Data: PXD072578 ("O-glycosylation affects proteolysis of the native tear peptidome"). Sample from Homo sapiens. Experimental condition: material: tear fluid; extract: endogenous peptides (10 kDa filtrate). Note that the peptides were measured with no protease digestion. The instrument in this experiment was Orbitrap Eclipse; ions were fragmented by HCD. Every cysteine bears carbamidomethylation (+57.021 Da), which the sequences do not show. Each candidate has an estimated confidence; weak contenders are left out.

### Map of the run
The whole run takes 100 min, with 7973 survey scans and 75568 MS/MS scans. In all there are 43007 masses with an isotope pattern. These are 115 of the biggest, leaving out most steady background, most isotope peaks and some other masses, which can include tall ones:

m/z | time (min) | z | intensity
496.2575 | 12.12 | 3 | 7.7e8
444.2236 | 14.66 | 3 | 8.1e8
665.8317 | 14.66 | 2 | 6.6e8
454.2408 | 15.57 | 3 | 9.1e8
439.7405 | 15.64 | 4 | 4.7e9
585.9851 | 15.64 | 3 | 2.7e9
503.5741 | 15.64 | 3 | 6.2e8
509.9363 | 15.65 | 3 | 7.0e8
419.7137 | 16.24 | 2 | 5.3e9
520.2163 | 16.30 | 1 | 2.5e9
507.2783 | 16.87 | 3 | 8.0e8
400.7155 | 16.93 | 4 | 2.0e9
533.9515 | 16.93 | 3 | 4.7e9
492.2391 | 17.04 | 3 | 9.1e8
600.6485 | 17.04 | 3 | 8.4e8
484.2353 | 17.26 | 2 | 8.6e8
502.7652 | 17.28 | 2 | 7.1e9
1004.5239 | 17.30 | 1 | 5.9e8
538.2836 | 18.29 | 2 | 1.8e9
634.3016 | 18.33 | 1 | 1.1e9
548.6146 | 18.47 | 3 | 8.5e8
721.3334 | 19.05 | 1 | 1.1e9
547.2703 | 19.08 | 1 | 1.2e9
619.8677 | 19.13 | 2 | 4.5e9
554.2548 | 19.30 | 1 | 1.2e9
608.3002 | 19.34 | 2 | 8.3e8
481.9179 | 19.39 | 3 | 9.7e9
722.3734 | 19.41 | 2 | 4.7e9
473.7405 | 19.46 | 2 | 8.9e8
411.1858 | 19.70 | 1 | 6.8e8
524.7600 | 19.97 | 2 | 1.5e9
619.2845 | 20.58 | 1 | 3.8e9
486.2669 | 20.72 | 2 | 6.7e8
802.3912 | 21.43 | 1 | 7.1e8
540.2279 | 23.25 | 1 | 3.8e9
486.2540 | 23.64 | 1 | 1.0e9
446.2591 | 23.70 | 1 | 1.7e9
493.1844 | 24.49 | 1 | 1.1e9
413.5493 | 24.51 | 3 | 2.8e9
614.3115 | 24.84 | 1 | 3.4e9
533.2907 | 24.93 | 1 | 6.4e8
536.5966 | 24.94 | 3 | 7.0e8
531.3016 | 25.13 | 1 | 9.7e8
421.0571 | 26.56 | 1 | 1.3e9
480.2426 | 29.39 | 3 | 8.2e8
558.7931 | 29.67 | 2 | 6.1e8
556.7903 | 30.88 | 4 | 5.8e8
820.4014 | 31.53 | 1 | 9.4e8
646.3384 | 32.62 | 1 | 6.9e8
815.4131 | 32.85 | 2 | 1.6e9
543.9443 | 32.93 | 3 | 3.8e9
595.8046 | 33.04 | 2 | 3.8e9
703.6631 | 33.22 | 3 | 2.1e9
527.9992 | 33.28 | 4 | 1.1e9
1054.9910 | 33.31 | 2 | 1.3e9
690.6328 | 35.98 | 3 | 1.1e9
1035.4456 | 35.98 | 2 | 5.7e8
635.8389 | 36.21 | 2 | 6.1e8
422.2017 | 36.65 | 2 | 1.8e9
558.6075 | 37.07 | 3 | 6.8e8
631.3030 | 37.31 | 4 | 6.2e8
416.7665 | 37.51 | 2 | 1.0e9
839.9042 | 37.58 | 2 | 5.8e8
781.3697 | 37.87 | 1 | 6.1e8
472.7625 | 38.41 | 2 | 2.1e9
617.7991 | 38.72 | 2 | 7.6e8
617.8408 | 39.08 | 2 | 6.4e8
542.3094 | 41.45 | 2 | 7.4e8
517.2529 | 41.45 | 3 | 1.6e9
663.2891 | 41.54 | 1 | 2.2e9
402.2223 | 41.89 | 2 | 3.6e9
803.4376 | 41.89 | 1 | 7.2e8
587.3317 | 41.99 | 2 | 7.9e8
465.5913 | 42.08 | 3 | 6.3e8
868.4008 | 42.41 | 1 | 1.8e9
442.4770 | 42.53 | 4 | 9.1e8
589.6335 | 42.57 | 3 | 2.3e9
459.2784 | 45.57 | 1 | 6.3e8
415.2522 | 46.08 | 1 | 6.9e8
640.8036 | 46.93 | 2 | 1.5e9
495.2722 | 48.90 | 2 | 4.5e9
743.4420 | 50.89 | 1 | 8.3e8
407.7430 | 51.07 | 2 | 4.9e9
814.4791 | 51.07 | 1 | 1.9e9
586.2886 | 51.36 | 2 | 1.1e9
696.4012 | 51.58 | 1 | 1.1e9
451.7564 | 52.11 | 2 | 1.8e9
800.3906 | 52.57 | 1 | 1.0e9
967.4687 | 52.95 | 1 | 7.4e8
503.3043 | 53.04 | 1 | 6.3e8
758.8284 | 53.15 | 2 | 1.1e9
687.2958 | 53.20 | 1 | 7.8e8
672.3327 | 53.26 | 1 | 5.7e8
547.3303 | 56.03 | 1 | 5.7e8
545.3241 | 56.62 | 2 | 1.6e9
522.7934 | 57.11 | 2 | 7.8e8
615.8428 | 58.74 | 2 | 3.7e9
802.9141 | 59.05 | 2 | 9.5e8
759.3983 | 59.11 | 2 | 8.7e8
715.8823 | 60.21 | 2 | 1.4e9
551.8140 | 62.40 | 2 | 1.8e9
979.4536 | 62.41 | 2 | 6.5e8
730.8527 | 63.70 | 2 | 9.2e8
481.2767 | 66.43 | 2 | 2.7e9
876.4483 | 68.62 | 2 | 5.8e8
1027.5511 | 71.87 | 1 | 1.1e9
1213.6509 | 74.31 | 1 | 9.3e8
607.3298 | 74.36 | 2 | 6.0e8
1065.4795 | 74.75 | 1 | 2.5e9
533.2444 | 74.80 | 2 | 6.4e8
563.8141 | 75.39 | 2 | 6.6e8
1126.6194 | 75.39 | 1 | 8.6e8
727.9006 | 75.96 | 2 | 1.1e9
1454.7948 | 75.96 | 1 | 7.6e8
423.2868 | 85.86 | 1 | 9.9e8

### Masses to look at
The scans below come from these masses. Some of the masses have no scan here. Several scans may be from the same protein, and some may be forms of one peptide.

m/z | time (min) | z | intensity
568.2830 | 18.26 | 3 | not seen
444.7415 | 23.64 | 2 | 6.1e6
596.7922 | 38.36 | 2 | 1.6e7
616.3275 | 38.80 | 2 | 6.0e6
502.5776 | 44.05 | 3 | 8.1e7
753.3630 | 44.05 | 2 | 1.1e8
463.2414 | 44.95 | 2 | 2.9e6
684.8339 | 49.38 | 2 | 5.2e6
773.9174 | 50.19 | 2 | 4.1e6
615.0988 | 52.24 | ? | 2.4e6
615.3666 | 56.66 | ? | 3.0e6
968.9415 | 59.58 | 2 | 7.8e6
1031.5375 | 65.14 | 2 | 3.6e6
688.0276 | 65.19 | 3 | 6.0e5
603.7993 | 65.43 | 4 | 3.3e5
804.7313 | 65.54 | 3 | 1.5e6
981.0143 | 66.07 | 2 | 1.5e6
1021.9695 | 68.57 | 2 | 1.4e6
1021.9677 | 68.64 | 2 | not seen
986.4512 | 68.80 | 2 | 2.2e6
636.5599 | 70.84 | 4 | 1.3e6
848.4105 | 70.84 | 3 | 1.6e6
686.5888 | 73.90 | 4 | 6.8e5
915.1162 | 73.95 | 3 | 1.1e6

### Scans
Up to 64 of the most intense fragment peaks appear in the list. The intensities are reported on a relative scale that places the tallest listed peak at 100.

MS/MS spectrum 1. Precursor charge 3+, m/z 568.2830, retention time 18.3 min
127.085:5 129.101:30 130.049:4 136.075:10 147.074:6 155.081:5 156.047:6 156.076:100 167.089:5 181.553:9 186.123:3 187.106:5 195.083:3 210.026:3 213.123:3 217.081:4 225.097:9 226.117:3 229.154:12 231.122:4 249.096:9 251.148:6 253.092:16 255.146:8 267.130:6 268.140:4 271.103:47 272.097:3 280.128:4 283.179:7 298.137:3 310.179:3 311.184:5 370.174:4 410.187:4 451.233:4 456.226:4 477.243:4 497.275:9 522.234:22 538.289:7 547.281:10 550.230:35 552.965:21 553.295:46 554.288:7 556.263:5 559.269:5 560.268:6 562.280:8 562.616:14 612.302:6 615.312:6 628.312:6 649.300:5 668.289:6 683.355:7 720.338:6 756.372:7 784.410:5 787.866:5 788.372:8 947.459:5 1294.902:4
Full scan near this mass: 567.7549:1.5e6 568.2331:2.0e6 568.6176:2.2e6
Shortlist:
- KTDEPGKYTADGGKHV, confident
Protein: Lipocalin-1 (LCN1, P31025)
Fragment assignments: imm. Y at 136.075, b2-NH3 at 213.123, y2 at 255.146, b8-H2O 2+ at 451.233, y5 at 497.275, y10 2+ at 538.289, p-H2O 3+ at 562.280, p-NH3 3+ at 562.616, y6 at 612.302, y12 2+ at 615.312, y7 at 683.355, y8 at 784.410, y15 2+ at 787.866, y15 2+ 13C at 788.372, y9 at 947.459

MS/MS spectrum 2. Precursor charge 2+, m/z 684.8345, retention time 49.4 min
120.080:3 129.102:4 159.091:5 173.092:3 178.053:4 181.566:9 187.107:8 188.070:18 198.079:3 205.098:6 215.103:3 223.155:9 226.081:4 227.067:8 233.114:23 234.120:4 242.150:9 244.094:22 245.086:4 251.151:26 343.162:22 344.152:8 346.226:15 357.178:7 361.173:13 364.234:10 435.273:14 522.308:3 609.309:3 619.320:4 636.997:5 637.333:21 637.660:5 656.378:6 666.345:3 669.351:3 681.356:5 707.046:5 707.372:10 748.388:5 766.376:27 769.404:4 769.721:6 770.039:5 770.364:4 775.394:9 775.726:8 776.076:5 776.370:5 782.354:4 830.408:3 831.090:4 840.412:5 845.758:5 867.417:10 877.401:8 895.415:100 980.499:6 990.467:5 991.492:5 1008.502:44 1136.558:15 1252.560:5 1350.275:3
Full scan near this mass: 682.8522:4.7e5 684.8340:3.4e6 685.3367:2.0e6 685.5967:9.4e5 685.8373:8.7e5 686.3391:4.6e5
Shortlist:
- HLLASDEEIQDV, confident
Protein: Lipocalin-1 (LCN1, P31025) (or a close relative)
Fragment assignments: y2-H2O at 215.103, a2 at 223.155, y2 at 233.114, internal IQ at 242.150, internal QD at 244.094, b2 at 251.151, y3-H2O at 343.162, b3-H2O at 346.226, internal IQD at 357.178, y3 at 361.173, b3 at 364.234, b4 at 435.273, b5 at 522.308, b6-H2O at 619.320, b6 at 637.333, b7 at 766.376, a8 at 867.417, b8-H2O at 877.401, b8 at 895.415, b9 at 1008.502, b10 at 1136.558

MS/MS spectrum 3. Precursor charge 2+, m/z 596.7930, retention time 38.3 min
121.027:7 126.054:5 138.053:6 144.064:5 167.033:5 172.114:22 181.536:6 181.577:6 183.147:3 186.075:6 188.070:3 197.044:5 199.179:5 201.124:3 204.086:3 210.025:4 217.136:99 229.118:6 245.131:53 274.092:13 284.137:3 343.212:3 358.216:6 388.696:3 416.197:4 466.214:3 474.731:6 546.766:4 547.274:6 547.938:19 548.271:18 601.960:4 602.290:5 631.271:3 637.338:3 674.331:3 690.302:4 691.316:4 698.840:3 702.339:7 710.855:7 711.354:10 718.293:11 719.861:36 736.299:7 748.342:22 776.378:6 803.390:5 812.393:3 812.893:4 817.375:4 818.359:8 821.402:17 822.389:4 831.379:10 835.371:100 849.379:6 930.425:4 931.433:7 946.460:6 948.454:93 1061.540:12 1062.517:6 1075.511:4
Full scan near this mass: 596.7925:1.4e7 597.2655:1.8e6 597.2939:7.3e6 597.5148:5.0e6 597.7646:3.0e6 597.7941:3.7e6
Shortlist:
- MLISGRCQEV, confident
Protein: Lipocalin-1 (LCN1, P31025)
Fragment assignments: internal IS at 201.124, a2 at 217.136, y2-H2O at 229.118, b2 at 245.131, b3 at 358.216, y8-NH3 2+ at 466.214, y8 2+ at 474.731, y5 at 691.316, y6 at 748.342, y7 at 835.371, y8-NH3 at 931.433, b8 at 946.460, y8 at 948.454, y9 at 1061.540, b9 at 1075.511

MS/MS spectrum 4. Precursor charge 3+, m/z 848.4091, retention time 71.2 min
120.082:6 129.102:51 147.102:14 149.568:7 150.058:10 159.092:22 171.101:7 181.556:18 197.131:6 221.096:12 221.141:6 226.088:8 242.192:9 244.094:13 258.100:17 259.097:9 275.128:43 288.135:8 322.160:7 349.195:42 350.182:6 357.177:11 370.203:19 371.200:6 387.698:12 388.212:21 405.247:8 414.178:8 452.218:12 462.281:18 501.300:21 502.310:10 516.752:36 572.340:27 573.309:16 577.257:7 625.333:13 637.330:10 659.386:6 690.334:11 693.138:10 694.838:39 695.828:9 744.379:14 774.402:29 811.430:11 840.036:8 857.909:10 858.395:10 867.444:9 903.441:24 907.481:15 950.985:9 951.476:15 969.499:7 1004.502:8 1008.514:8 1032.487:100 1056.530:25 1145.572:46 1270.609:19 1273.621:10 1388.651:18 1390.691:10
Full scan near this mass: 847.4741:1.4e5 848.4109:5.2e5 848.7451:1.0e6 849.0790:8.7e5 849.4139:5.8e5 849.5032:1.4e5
Shortlist:
- HHLLASDEEIQDVSGTWYLKAM, confident
Protein: Lipocalin-1 (LCN1, P31025) (or a close relative)
Fragment assignments: y1 at 150.058, imm. W at 159.092, y2 at 221.096, internal QD at 244.094, internal EE at 259.097, b2 at 275.128, internal TW at 288.135, y3 at 349.195, b3-H2O at 370.203, b7 2+ at 387.698, b3 at 388.212, b8 2+ at 452.218, y4 at 462.281, b4 at 501.300, b9 2+ at 516.752, b5 at 572.340, y5 at 625.333, b11 2+ at 637.330, b12 2+ at 694.838, b13 2+ at 744.379, b7 at 774.402, y6 at 811.430, b16-H2O 2+ at 857.909, b16-NH3 2+ at 858.395, b8 at 903.441, y8-H2O at 951.476, y8 at 969.499, b9 at 1032.487, y9 at 1056.530, b10 at 1145.572, y11 at 1270.609, b11 at 1273.621, b12 at 1388.651

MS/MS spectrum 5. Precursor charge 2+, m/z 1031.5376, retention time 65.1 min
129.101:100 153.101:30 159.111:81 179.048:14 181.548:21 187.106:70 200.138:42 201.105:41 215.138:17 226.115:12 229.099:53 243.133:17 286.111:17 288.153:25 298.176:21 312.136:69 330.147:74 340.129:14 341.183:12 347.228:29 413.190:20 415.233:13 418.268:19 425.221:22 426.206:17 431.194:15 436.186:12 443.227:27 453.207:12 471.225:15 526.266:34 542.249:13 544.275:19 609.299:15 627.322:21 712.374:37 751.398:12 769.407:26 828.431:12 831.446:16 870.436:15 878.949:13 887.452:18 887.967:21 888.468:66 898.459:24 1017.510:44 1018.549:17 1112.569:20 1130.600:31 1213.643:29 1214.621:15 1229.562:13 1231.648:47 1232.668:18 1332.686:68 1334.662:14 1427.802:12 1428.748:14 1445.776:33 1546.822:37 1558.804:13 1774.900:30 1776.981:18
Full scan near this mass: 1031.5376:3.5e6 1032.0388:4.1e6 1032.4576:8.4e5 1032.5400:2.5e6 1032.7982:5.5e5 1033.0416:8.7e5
Shortlist:
- SVTPMTLTTLEGGNLEAKVT, confident
Protein: Lipocalin-1 (LCN1, P31025)
Fragment assignments: a2 at 159.111, b2 at 187.106, internal AK at 200.138, internal PM-CO at 201.105, internal TL at 215.138, internal PM at 229.099, internal LE at 243.133, b3 at 288.153, internal VTP at 298.176, internal TPM-H2O at 312.136, internal TPM at 330.147, y3 at 347.228, y4 at 418.268, internal TPMT at 431.194, internal PMTL at 443.227, internal PMTLT at 544.275, b7-H2O at 712.374, y8 at 831.446, y17-H2O 2+ at 878.949, y17 2+ at 887.967, y9 at 888.468, y10 at 1017.510, y11-H2O at 1112.569, y11 at 1130.600, y12-H2O at 1213.643, y12-NH3 at 1214.621, b12 at 1231.648, y13 at 1332.686, y14-H2O at 1427.802, y14-NH3 at 1428.748, y14 at 1445.776, y15 at 1546.822, y17 at 1774.900

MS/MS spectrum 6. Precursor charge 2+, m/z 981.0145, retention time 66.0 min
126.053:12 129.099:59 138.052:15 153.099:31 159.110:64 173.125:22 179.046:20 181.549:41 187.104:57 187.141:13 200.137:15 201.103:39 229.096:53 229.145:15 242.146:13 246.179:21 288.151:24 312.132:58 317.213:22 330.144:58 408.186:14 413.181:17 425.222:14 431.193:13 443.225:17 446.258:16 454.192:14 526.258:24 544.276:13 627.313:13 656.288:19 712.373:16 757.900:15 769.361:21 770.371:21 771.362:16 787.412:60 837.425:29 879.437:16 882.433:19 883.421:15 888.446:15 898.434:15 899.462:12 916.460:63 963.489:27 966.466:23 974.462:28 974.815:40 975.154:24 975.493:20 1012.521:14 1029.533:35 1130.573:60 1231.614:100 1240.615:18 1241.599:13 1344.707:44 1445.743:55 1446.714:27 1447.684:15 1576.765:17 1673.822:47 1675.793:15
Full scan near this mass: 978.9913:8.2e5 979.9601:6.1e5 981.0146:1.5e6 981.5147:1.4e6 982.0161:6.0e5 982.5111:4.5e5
Compared with scan 5, the neutral mass is about 101.05 Da lighter. Recurring here: scan 5's b2 and b3. Moved by the same mass: that scan's y3 to 246.179 (y2 here), y4 to 317.213 (y3 here), y9 to 787.412 (y8 here), y10 to 916.460 (y9 here), y11 to 1029.533 (y10 here).
Shortlist:
- SVTPMTLTTLEGGNLEAKV, fairly confident
Protein: Lipocalin-1 (LCN1, P31025)
Fragment assignments: a2 at 159.110, b2 at 187.104, y2 at 246.179, b3 at 288.151, internal TPM-H2O at 312.132, y3 at 317.213, internal TPM at 330.144, internal TPMT at 431.193, internal PMTL at 443.225, y4 at 446.258, internal PMTLT at 544.276, y8 at 787.412, y16 2+ at 837.425, y17-NH3 2+ at 879.437, y9 at 916.460, y10-NH3 at 1012.521, y10 at 1029.533, y11 at 1130.573, b12 at 1231.614, y13 at 1344.707

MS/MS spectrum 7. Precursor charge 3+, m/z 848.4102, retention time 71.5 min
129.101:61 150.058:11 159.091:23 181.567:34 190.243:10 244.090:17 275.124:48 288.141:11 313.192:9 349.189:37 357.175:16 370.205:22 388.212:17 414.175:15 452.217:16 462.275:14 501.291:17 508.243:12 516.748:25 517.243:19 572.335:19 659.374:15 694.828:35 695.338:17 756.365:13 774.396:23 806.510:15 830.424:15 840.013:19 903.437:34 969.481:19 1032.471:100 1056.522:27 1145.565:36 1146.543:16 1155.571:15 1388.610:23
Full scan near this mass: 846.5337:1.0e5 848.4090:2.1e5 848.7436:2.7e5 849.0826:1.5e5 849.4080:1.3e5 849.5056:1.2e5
Same precursor as scan 4 and at about the same time. The peaks in common include that scan's b9 2+, b10, b12 2+, y1, y3, y4, y8 and y9.
Shortlist:
- HHLLASDEEIQDVSGTWYLKAM, confident
Protein: Lipocalin-1 (LCN1, P31025) (or a close relative)
Fragment assignments: y1 at 150.058, imm. W at 159.091, b2 at 275.124, y3 at 349.189, internal IQD at 357.175, b3-H2O at 370.205, b3 at 388.212, b8 2+ at 452.217, y4 at 462.275, b4 at 501.291, b9 2+ at 516.748, b5 at 572.335, b6 at 659.374, b12 2+ at 694.828, b7-H2O at 756.365, b7 at 774.396, b8 at 903.437, y8 at 969.481, b9 at 1032.471, y9 at 1056.522, b10 at 1145.565, y10 at 1155.571

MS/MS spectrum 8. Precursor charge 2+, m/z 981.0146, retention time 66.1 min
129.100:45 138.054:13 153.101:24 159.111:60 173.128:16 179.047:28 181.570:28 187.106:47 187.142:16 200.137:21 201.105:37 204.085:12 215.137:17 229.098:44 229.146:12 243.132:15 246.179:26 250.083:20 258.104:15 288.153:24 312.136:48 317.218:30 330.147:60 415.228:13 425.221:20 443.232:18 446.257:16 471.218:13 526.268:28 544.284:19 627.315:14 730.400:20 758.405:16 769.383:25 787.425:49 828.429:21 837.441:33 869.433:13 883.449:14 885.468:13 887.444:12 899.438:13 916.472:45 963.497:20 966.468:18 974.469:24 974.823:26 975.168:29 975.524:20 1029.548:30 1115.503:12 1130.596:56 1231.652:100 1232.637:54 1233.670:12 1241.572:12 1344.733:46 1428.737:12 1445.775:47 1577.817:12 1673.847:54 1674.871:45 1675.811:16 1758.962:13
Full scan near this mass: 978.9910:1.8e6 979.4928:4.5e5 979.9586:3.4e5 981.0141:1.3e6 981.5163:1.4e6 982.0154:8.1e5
The same precursor as scan 6 and at about the same time. Shared peaks include that scan's y3, y4, y8, y9, y10, y11, y13 and y16 2+.
Shortlist:
- SVTPMTLTTLEGGNLEAKV, confident
Protein: Lipocalin-1 (LCN1, P31025)
Fragment assignments: a2 at 159.111, b2 at 187.106, internal TL-CO at 187.142, internal AK at 200.137, internal PM-CO at 201.105, internal TL at 215.137, internal PM at 229.098, internal LE at 243.132, y2 at 246.179, b3 at 288.153, internal TPM-H2O at 312.136, y3 at 317.218, internal TPM at 330.147, internal PMTL at 443.232, y4 at 446.257, y7 at 730.400, y8 at 787.425, y16-H2O 2+ at 828.429, y16 2+ at 837.441, y9-NH3 at 899.438, y9 at 916.472, y10 at 1029.548, y11 at 1130.596, y12 at 1231.652, y13 at 1344.733, y14-NH3 at 1428.737, y14 at 1445.775, y16 at 1673.847

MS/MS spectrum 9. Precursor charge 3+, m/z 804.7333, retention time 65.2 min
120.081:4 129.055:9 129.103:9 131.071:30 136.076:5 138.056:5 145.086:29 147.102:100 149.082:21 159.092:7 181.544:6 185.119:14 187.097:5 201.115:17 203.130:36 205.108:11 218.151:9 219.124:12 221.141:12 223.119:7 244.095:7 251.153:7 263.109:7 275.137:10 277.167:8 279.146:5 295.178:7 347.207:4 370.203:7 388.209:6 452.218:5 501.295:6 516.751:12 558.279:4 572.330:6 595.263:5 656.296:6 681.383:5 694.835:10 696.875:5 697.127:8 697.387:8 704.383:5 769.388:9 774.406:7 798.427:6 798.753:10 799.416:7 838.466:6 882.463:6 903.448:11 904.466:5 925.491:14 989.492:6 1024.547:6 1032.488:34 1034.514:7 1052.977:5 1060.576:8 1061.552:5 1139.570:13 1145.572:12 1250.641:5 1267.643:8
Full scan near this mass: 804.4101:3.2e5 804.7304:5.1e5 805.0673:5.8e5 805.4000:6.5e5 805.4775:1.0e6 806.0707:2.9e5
Against scan 4, the neutral mass is about 131.03 Da lighter. Recurring here: that scan's b5, b7, b8, b8 2+, b9, b9 2+, b10 and b12 2+. Shifted by that mass: scan 4's y8 to 838.466 (y7 here), y9 to 925.491 (y8 here), y11 to 1139.570 (y10 here).
Shortlist:
- HHLLASDEEIQDVSGTWYLKA, confident
Protein: Lipocalin-1 (LCN1, P31025) (or a close relative)
Fragment assignments: imm. Y at 136.076, imm. W at 159.092, y2 at 218.151, b4 2+ at 251.153, b3-H2O at 370.203, b3 at 388.209, b8 2+ at 452.218, b4 at 501.295, b9 2+ at 516.751, b5 at 572.330, b12 2+ at 694.835, b7 at 774.406, y7 at 838.466, b8 at 903.448, y8 at 925.491, y9 at 1024.547, b9 at 1032.488, y10 at 1139.570, b10 at 1145.572, y11 at 1267.643

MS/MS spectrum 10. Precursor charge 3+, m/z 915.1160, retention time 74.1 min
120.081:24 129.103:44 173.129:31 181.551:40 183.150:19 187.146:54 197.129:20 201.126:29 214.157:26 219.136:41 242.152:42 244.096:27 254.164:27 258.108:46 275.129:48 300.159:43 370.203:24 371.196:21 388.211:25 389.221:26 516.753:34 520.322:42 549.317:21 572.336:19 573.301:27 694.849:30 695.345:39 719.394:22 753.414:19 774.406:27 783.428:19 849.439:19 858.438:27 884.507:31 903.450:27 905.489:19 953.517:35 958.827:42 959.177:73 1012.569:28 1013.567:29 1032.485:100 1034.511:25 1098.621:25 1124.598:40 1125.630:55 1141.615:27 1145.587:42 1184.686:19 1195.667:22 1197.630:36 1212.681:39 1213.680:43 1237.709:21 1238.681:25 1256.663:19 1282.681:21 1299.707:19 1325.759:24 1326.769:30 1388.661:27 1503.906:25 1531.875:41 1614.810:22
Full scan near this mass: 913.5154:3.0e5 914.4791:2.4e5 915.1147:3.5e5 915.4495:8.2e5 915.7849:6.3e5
Compared with scan 7, this peptide measures about 200.12 Da heavier. Shared peaks include scan 7's b2, b3, b5, b7, b8, b9 and b9 2+. Shifted by that mass: that scan's y3 to 549.317 (y5 here).
Shortlist:
- HHLLASDEEIQDVSGTWYLKAMTV, fairly confident
Protein: Lipocalin-1 (LCN1, P31025) (or a close relative)
Fragment assignments: y2-H2O at 201.126, y2 at 219.136, b2 at 275.129, b3-H2O at 370.203, b3 at 388.211, b9 2+ at 516.753, y5 at 549.317, b5 at 572.336, b7 at 774.406, b8 at 903.450, b9 at 1032.485, b12 at 1388.661

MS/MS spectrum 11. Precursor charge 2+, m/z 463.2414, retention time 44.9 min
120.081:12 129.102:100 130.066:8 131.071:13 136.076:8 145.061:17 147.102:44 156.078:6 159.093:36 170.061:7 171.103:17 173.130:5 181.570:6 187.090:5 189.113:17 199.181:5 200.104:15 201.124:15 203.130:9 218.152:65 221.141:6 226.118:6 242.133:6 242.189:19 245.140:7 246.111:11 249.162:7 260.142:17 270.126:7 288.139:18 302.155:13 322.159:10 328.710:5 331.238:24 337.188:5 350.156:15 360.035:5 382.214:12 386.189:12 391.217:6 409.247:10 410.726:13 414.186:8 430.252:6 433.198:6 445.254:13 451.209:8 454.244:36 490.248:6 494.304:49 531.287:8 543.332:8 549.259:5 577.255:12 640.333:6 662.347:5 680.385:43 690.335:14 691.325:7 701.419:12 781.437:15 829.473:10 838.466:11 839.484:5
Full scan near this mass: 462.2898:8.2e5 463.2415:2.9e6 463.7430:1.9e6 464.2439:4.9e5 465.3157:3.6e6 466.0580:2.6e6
Shortlist:
- SGTWYLKA, fairly confident
Protein: Lipocalin-1 (LCN1, P31025) (or a close relative)
Fragment assignments: imm. Y at 136.076, b2 at 145.061, imm. W at 159.093, y2-NH3 at 201.124, y2 at 218.152, b3 at 246.111, y3 at 331.238, y6-H2O 2+ at 382.214, y6 2+ at 391.217, y7-H2O 2+ at 410.726, b4-H2O at 414.186, p-H2O 2+ at 454.244, y4 at 494.304, b5-H2O at 577.255, y5 at 680.385, b6-H2O at 690.335, y6 at 781.437, y7 at 838.466

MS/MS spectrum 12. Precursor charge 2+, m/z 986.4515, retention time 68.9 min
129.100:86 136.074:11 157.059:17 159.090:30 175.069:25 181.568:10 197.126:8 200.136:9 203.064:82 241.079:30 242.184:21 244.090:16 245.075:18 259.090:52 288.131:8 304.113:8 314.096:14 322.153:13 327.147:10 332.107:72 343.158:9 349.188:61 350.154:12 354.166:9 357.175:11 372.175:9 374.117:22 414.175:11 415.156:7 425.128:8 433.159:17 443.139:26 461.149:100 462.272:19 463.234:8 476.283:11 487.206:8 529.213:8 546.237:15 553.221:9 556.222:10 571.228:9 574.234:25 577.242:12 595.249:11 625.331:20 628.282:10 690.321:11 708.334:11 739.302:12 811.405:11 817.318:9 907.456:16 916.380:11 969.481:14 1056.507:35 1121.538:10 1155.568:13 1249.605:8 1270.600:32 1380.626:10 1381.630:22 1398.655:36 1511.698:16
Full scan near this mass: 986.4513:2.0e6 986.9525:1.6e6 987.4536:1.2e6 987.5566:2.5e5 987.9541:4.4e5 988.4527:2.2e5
Relative to scan 4, the neutral mass is about 571.32 Da lighter. Shared peaks include that scan's y3, y4, y5, y8, y9 and y11. Shifted by that mass: scan 4's b12 to 817.318 (b7 here).
Shortlist:
- SDEEIQDVSGTWYLKAM, confident
Protein: Lipocalin-1 (LCN1, P31025) (or a close relative)
Fragment assignments: imm. Y at 136.074, imm. W at 159.090, a2 at 175.069, internal KA at 200.136, b2 at 203.064, internal EE-H2O at 241.079, internal LK at 242.184, internal QD at 244.090, internal DE at 245.075, internal EE at 259.090, internal TW at 288.131, a3 at 304.113, b3-H2O at 314.096, b3 at 332.107, internal QDV at 343.158, y3 at 349.188, internal IQD at 357.175, internal EEI at 372.175, internal DEE at 374.117, b4-H2O at 443.139, b4 at 461.149, y4 at 462.272, internal YLKA at 476.283, a5 at 546.237, b5-H2O at 556.222, b5 at 574.234, y5 at 625.331, y6 at 811.405, b7 at 817.318, b8 at 916.380, y8 at 969.481, y9 at 1056.507, y10 at 1155.568, y11 at 1270.600, y12-H2O at 1380.626, y12-NH3 at 1381.630, y12 at 1398.655

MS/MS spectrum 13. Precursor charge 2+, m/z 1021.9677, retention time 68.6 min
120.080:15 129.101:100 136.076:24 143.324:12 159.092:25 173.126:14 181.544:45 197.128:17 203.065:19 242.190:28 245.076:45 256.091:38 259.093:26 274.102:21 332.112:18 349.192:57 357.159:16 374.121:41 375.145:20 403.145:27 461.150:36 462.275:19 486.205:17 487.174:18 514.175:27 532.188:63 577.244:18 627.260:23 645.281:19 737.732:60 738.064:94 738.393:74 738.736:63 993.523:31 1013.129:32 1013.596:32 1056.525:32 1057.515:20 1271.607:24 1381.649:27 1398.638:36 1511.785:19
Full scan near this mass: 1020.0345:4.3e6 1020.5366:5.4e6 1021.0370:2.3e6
Relative to scan 12, the neutral mass is about 71.03 Da heavier. The peaks in common include that scan's y3, y4 and y9. Moved by the same mass: that scan's b2 to 274.102 (b3 here), b3 to 403.145 (b4 here), b4 to 532.188 (b5 here), b5 to 645.281 (b6 here).
Shortlist:
- ASDEEIQDVSGTWYLKAM, fairly confident
Protein: Lipocalin-1 (LCN1, P31025) (or a close relative)
Fragment assignments: imm. Y at 136.076, imm. W at 159.092, b3-H2O at 256.091, b3 at 274.102, internal SDE at 332.112, y3 at 349.192, internal DEE at 374.121, b4 at 403.145, internal SDEE at 461.150, y4 at 462.275, b5-H2O at 514.175, b5 at 532.188, b6-H2O at 627.260, b6 at 645.281, y9 at 1056.525, y12-NH3 at 1381.649, y13 at 1511.785

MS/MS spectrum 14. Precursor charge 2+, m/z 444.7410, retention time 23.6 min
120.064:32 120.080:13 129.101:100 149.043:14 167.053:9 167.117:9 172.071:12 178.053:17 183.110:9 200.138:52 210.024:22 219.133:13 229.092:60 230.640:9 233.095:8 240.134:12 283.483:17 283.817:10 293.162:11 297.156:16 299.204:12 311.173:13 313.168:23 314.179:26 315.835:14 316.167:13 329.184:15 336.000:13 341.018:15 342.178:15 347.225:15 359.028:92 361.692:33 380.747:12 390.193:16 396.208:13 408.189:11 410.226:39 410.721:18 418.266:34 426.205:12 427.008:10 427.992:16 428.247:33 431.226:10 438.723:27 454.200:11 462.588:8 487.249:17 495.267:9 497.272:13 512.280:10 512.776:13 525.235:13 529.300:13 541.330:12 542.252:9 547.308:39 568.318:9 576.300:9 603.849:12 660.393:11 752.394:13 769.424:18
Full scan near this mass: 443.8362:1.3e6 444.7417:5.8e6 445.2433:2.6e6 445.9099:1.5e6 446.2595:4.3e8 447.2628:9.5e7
Shortlist:
- GGNLEAKVT, confident
Protein: Lipocalin-1 (LCN1, P31025)
Fragment assignments: y1 at 120.064, y2 at 219.133, b3 at 229.092, a4 at 314.179, b4 at 342.178, y3 at 347.225, y4 at 418.266, internal EAKV at 428.247, b5-NH3 at 454.200, b6-NH3 at 525.235, y5-H2O at 529.300, b6 at 542.252, y5 at 547.308, y6 at 660.393, b8-NH3 at 752.394, b8 at 769.424

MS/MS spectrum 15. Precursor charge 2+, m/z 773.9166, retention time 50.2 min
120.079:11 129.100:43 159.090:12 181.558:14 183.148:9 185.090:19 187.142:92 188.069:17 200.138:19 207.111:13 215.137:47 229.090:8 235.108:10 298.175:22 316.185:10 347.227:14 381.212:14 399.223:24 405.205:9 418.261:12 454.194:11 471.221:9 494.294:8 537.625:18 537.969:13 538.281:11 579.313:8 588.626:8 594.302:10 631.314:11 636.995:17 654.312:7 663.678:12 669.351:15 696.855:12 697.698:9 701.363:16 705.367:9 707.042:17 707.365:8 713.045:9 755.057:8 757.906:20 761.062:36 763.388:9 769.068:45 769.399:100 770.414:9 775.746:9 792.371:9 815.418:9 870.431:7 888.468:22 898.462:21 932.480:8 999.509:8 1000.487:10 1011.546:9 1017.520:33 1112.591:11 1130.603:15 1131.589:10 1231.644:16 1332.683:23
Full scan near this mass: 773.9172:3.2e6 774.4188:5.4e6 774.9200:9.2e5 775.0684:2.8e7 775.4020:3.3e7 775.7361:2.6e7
Against scan 5, this peptide measures about 515.24 Da lighter. Shared peaks include that scan's y3, y4, y9, y10, y11 and y13.
Shortlist:
- TLTTLEGGNLEAKVT, confident
Protein: Lipocalin-1 (LCN1, P31025)
Fragment assignments: a2 at 187.142, b2 at 215.137, internal GGN at 229.090, b3-H2O at 298.175, b3 at 316.185, y3 at 347.227, b4-H2O at 399.223, y4 at 418.261, b14-H2O 2+ at 705.367, b9-NH3 at 870.431, y9 at 888.468, y10-H2O at 999.509, y10-NH3 at 1000.487, y10 at 1017.520, y11-H2O at 1112.591, y11 at 1130.603, y12 at 1231.644, y13 at 1332.683

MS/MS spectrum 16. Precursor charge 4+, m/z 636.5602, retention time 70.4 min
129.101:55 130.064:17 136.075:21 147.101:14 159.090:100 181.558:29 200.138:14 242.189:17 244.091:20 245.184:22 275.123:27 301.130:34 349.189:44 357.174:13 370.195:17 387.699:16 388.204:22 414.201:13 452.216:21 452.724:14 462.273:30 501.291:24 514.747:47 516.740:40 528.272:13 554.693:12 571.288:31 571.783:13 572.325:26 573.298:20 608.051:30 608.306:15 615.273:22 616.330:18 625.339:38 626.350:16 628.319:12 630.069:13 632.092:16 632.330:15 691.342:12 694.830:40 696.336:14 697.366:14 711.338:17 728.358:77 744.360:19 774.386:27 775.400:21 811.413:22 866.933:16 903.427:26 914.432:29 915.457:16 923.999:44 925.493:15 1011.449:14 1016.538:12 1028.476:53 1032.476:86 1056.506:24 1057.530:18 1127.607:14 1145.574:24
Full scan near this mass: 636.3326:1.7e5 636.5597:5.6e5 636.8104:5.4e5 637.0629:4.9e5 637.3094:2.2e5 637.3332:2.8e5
The same neutral mass as scan 7, in a different charge state. Shared peaks include that scan's b8 2+, b9, b9 2+, b10, b12 2+, y3, y4 and y9.
Shortlist:
- HHLLASDEEIQDVSGTWYLKAM, confident
Protein: Lipocalin-1 (LCN1, P31025) (or a close relative)
Fragment assignments: imm. Y at 136.075, imm. W at 159.090, internal KA at 200.138, internal QD at 244.091, b2 at 275.123, y3 at 349.189, internal IQD at 357.174, b3-H2O at 370.195, b7 2+ at 387.699, b3 at 388.204, b8 2+ at 452.216, y4 at 462.273, b4 at 501.291, b9 2+ at 516.740, b5 at 572.325, y5-NH3 at 608.306, y5 at 625.339, b11-H2O 2+ at 628.319, b12 2+ at 694.830, b13 2+ at 744.360, b7 at 774.386, y6 at 811.413, b8 at 903.427, b9 at 1032.476, y9 at 1056.506, b10 at 1145.574

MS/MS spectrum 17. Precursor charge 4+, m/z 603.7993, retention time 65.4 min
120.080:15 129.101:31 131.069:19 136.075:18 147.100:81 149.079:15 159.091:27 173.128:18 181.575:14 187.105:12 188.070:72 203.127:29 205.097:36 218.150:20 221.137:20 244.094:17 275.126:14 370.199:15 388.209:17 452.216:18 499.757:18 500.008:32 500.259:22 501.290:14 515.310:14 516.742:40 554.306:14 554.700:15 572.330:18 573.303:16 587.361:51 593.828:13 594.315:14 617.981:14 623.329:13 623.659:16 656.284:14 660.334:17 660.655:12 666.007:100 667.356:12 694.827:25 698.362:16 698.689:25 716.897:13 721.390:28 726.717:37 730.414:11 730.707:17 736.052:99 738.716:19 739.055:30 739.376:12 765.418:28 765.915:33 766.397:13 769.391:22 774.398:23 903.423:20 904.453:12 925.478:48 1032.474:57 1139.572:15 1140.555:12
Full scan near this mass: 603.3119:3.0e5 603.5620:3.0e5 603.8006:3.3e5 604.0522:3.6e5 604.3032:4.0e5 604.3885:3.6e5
The same neutral mass as scan 9, at another charge and at about the same time. Recurring here: scan 9's b7, b8 2+, b9, b9 2+, b12 2+, y2, y8 and y10.
Shortlist:
- HHLLASDEEIQDVSGTWYLKA, confident
Protein: Lipocalin-1 (LCN1, P31025) (or a close relative)
Fragment assignments: imm. Y at 136.075, imm. W at 159.091, y2 at 218.150, b2 at 275.126, b3-H2O at 370.199, b3 at 388.209, b8 2+ at 452.216, b4 at 501.290, b9 2+ at 516.742, b5 at 572.330, b12 2+ at 694.827, b7 at 774.398, b8 at 903.423, y8 at 925.478, b9 at 1032.474, y10 at 1139.572

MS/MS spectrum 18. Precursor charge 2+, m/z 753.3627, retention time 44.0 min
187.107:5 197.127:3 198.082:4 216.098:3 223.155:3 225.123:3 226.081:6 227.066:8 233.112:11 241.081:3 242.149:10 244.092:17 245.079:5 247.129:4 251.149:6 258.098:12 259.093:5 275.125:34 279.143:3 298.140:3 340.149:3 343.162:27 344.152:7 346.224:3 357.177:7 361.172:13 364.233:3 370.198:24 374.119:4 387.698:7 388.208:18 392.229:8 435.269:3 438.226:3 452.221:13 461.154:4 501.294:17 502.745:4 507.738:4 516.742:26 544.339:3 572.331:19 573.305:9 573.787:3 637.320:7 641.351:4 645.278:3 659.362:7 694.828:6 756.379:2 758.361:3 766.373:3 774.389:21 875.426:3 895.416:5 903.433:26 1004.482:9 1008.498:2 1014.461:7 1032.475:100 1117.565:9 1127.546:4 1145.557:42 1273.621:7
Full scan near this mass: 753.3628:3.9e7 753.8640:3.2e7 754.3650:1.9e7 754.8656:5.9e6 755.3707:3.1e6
Relative to scan 2, this peptide measures about 137.06 Da heavier. Recurring here: scan 2's y2 and y3. Shifted by that mass: scan 2's b2 to 388.208 (b3 here), b3 to 501.294 (b4 here), b4 to 572.331 (b5 here), b5 to 659.362 (b6 here), b6 to 774.389 (b7 here).
Shortlist:
- HHLLASDEEIQDV, confident
Protein: Lipocalin-1 (LCN1, P31025) (or a close relative)
Fragment assignments: internal QD-CO at 216.098, internal HL-CO at 223.155, internal DE-H2O at 227.066, y2 at 233.112, internal EE-H2O at 241.081, internal IQ at 242.149, internal QD at 244.092, internal DE at 245.079, a2 at 247.129, internal HL at 251.149, internal EE at 259.093, b2 at 275.125, y3-H2O at 343.162, internal IQD at 357.177, y3 at 361.172, internal HLL at 364.233, b3-H2O at 370.198, internal DEE at 374.119, b7 2+ at 387.698, b3 at 388.208, internal HLLA at 435.269, b8 2+ at 452.221, internal SDEE at 461.154, b4 at 501.294, b9-H2O 2+ at 507.738, b9 2+ at 516.742, a5 at 544.339, b5 at 572.331, b11 2+ at 637.320, b6-H2O at 641.351, b6 at 659.362, b12 2+ at 694.828, b7-H2O at 756.379, b7 at 774.389, b8 at 903.433, a9 at 1004.482, b9-H2O at 1014.461, b9 at 1032.475, a10 at 1117.565, b10-H2O at 1127.546, b10 at 1145.557, b11 at 1273.621

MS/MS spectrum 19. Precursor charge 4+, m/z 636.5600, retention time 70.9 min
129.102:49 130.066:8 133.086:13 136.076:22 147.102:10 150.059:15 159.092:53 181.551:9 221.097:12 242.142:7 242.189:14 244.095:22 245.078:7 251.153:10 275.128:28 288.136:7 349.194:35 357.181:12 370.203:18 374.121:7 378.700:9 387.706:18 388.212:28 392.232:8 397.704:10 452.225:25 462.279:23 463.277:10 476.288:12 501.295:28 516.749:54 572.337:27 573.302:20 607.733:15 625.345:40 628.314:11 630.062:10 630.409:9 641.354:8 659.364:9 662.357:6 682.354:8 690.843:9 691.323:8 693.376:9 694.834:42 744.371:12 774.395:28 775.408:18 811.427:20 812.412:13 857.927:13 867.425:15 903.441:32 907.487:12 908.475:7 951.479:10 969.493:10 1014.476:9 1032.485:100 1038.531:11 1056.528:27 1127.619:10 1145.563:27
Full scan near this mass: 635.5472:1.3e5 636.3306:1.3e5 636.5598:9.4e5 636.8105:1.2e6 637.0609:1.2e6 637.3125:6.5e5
Same precursor as scan 16 and at about the same time. Recurring here: scan 16's b10, b12 2+, b13 2+, y3, y4, y5, y6 and y9.
Shortlist:
- HHLLASDEEIQDVSGTWYLKAM, confident
Protein: Lipocalin-1 (LCN1, P31025) (or a close relative)
Fragment assignments: imm. Y at 136.076, y1 at 150.059, imm. W at 159.092, y2 at 221.097, internal LK at 242.189, internal QD at 244.095, internal DE at 245.078, b4 2+ at 251.153, b2 at 275.128, internal TW at 288.136, y3 at 349.194, internal IQD at 357.181, b3-H2O at 370.203, internal DEE at 374.121, b7-H2O 2+ at 378.700, b7 2+ at 387.706, b3 at 388.212, y6-NH3 2+ at 397.704, b8 2+ at 452.225, y4 at 462.279, internal YLKA at 476.288, b4 at 501.295, b9 2+ at 516.749, b5 at 572.337, y5 at 625.345, b11-H2O 2+ at 628.314, b6-H2O at 641.354, b6 at 659.364, y12-H2O 2+ at 690.843, b12 2+ at 694.834, b13 2+ at 744.371, b7 at 774.395, y6 at 811.427, b8 at 903.441, y8-H2O at 951.479, y8 at 969.493, b9-H2O at 1014.476, b9 at 1032.485, y9 at 1056.528, b10 at 1145.563

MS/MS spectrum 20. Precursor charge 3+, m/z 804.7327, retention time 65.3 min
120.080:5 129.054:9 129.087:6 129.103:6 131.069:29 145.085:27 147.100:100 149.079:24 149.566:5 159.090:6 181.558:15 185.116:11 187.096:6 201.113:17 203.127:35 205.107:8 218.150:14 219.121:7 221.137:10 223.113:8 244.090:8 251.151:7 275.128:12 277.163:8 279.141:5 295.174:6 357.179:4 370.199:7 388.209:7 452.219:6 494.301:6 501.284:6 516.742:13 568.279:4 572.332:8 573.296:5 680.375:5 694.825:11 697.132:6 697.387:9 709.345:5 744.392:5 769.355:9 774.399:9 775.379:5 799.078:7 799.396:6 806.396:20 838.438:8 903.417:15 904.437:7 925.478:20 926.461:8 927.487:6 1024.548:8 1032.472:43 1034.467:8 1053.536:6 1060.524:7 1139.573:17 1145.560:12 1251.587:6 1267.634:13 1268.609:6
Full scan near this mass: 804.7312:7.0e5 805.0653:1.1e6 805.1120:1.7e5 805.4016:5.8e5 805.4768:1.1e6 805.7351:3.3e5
Same precursor as scan 9 and at about the same time. The peaks in common include scan 9's b9 2+, b10, b12 2+, y2, y8, y9, y10 and y11.
Shortlist:
- HHLLASDEEIQDVSGTWYLKA, confident
Protein: Lipocalin-1 (LCN1, P31025) (or a close relative)
Fragment assignments: imm. W at 159.090, y2 at 218.150, b4 2+ at 251.151, b2 at 275.128, internal IQD at 357.179, b3-H2O at 370.199, b3 at 388.209, b8 2+ at 452.219, y4 at 494.301, b9 2+ at 516.742, b5 at 572.332, y5 at 680.375, b12 2+ at 694.825, b7 at 774.399, y7 at 838.438, y8 at 925.478, y9 at 1024.548, b9 at 1032.472, y19-H2O 2+ at 1060.524, y10 at 1139.573, b10 at 1145.560, y11 at 1267.634

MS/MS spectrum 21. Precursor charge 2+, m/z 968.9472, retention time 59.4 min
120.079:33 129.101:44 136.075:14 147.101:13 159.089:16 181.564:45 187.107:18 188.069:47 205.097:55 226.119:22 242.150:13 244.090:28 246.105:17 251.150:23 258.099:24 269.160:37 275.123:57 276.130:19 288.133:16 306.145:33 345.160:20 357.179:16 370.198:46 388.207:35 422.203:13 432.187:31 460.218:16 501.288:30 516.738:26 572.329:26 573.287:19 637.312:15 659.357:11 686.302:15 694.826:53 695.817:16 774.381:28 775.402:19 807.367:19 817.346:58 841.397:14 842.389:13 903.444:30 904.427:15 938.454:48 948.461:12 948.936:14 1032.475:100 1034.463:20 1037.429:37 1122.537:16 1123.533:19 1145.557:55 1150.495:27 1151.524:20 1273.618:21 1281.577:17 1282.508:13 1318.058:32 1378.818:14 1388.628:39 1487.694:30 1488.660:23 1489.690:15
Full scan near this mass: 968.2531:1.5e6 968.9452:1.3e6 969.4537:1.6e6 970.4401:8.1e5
Compared with scan 18, the neutral mass is about 431.17 Da heavier. Recurring here: scan 18's b7, b8, b9, b9 2+, b10, b11, b11 2+ and b12 2+.
Shortlist:
- HHLLASDEEIQDVSGTW, fairly confident
Protein: Lipocalin-1 (LCN1, P31025) (or a close relative)
Fragment assignments: imm. W at 159.089, internal VS at 187.107, y1 at 205.097, internal IQ at 242.150, internal QD at 244.090, internal SGT at 246.105, internal HL at 251.150, b2 at 275.123, y2-H2O at 288.133, y2 at 306.145, y3-H2O at 345.160, b3-H2O at 370.198, b3 at 388.207, y4-H2O at 432.187, b4 at 501.288, b9 2+ at 516.738, b5 at 572.329, b10 2+ at 573.287, b11 2+ at 637.312, b6 at 659.357, b12-NH3 2+ at 686.302, b12 2+ at 694.826, b7 at 774.381, b15-H2O 2+ at 807.367, b8 at 903.444, b9 at 1032.475, y9 at 1034.463, b10 at 1145.557, b11 at 1273.618, b12 at 1388.628, b13 at 1487.694

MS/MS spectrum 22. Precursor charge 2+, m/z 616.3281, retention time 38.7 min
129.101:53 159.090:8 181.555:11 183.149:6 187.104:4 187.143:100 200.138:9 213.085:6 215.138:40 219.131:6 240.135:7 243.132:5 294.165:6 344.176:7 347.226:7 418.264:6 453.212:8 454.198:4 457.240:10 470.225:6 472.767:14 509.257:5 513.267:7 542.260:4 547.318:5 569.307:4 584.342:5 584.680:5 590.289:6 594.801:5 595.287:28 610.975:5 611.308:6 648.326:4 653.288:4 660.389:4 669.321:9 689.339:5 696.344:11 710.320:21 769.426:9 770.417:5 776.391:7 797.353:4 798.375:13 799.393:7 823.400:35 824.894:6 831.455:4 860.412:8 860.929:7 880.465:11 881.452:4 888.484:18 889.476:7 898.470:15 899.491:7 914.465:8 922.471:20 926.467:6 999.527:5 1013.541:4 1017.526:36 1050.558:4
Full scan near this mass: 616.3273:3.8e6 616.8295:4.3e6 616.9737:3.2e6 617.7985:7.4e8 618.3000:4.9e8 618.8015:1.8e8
Relative to scan 15, the neutral mass is about 315.18 Da lighter. Recurring here: scan 15's b2, y3, y4, y9 and y10.
Shortlist:
- TLEGGNLEAKVT, confident
Protein: Lipocalin-1 (LCN1, P31025)
Fragment assignments: a2 at 187.143, b2 at 215.138, y2 at 219.131, b3 at 344.176, y3 at 347.226, y4 at 418.264, y10 2+ at 509.257, y5 at 547.318, y6 at 660.389, b8-NH3 at 797.353, y8 at 831.455, y9 at 888.484, y10-H2O at 999.527, b10 at 1013.541, y10 at 1017.526

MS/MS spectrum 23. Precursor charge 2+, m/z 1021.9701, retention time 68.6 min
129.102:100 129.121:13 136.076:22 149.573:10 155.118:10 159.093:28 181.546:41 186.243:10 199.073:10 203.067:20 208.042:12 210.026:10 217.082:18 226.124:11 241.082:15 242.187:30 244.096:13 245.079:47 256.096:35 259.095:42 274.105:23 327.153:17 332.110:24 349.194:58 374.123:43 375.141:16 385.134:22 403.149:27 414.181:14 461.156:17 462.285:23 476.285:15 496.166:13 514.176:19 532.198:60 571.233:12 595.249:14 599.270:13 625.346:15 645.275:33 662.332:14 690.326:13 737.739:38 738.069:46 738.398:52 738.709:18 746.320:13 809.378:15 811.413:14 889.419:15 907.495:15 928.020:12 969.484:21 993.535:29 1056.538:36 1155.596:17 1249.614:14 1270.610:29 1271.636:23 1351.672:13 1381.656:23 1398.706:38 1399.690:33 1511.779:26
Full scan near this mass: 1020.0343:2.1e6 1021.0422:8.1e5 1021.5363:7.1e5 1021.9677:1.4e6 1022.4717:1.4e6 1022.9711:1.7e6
Same precursor as scan 13 and at about the same time. Recurring here: that scan's b3, b4, b5, b6, y3, y4, y9 and y13.
Shortlist:
- ASDEEIQDVSGTWYLKAM, confident
Protein: Lipocalin-1 (LCN1, P31025) (or a close relative)
Fragment assignments: imm. Y at 136.076, imm. W at 159.093, b3-H2O at 256.096, b3 at 274.105, internal SDE at 332.110, y3 at 349.194, internal DEE at 374.123, b4-H2O at 385.134, b4 at 403.149, internal SDEE at 461.156, y4 at 462.285, b5-H2O at 514.176, b5 at 532.198, y5 at 625.346, b6 at 645.275, y6 at 811.413, y8 at 969.484, y9 at 1056.538, y10 at 1155.596, y11 at 1270.610, y12-NH3 at 1381.656, y12 at 1398.706, y13 at 1511.779

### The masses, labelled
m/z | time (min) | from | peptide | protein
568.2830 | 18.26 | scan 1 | KTDEPGKYTADGGKHV | LCN1
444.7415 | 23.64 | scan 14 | GGNLEAKVT | LCN1
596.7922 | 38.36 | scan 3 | MLISGRCQEV | LCN1
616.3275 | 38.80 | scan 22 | TLEGGNLEAKVT | LCN1
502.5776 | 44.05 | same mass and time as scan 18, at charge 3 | HHLLASDEEIQDV | LCN1 (or a close relative)
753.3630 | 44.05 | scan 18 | HHLLASDEEIQDV | LCN1 (or a close relative)
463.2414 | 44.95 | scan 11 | SGTWYLKA | LCN1 (or a close relative)
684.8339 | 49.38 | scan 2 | HLLASDEEIQDV | LCN1 (or a close relative)
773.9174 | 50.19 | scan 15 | TLTTLEGGNLEAKVT | LCN1
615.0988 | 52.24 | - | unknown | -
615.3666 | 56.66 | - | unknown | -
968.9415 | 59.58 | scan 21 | HHLLASDEEIQDVSGTW | LCN1 (or a close relative)
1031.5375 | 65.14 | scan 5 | SVTPMTLTTLEGGNLEAKVT | LCN1
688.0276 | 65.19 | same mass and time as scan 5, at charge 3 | SVTPMTLTTLEGGNLEAKVT | LCN1
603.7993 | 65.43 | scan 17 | HHLLASDEEIQDVSGTWYLKA | LCN1 (or a close relative)
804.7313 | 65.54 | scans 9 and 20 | HHLLASDEEIQDVSGTWYLKA | LCN1 (or a close relative)
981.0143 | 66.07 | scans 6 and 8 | SVTPMTLTTLEGGNLEAKV | LCN1
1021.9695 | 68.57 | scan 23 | ASDEEIQDVSGTWYLKAM | LCN1 (or a close relative)
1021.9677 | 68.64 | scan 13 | ASDEEIQDVSGTWYLKAM | LCN1 (or a close relative)
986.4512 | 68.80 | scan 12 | SDEEIQDVSGTWYLKAM | LCN1 (or a close relative)
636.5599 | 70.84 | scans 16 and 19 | HHLLASDEEIQDVSGTWYLKAM | LCN1 (or a close relative)
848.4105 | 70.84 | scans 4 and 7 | HHLLASDEEIQDVSGTWYLKAM | LCN1 (or a close relative)
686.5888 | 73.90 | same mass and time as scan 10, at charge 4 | HHLLASDEEIQDVSGTWYLKAMTV | LCN1 (or a close relative)
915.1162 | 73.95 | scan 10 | HHLLASDEEIQDVSGTWYLKAMTV | LCN1 (or a close relative)

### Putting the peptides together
- Scans 1, 2, 3, 4, 5, 6, 7, 8, 9, 10, 11, 12, 13, 14, 15, 16, 17, 18, 19, 20, 21, 22 and 23: 16 peptides of Lipocalin-1 (LCN1, P31025). These scans cover residues 19-42, 53-82 and 88-103 of its 176 residues. 9 of the peptides could also come from a close relative.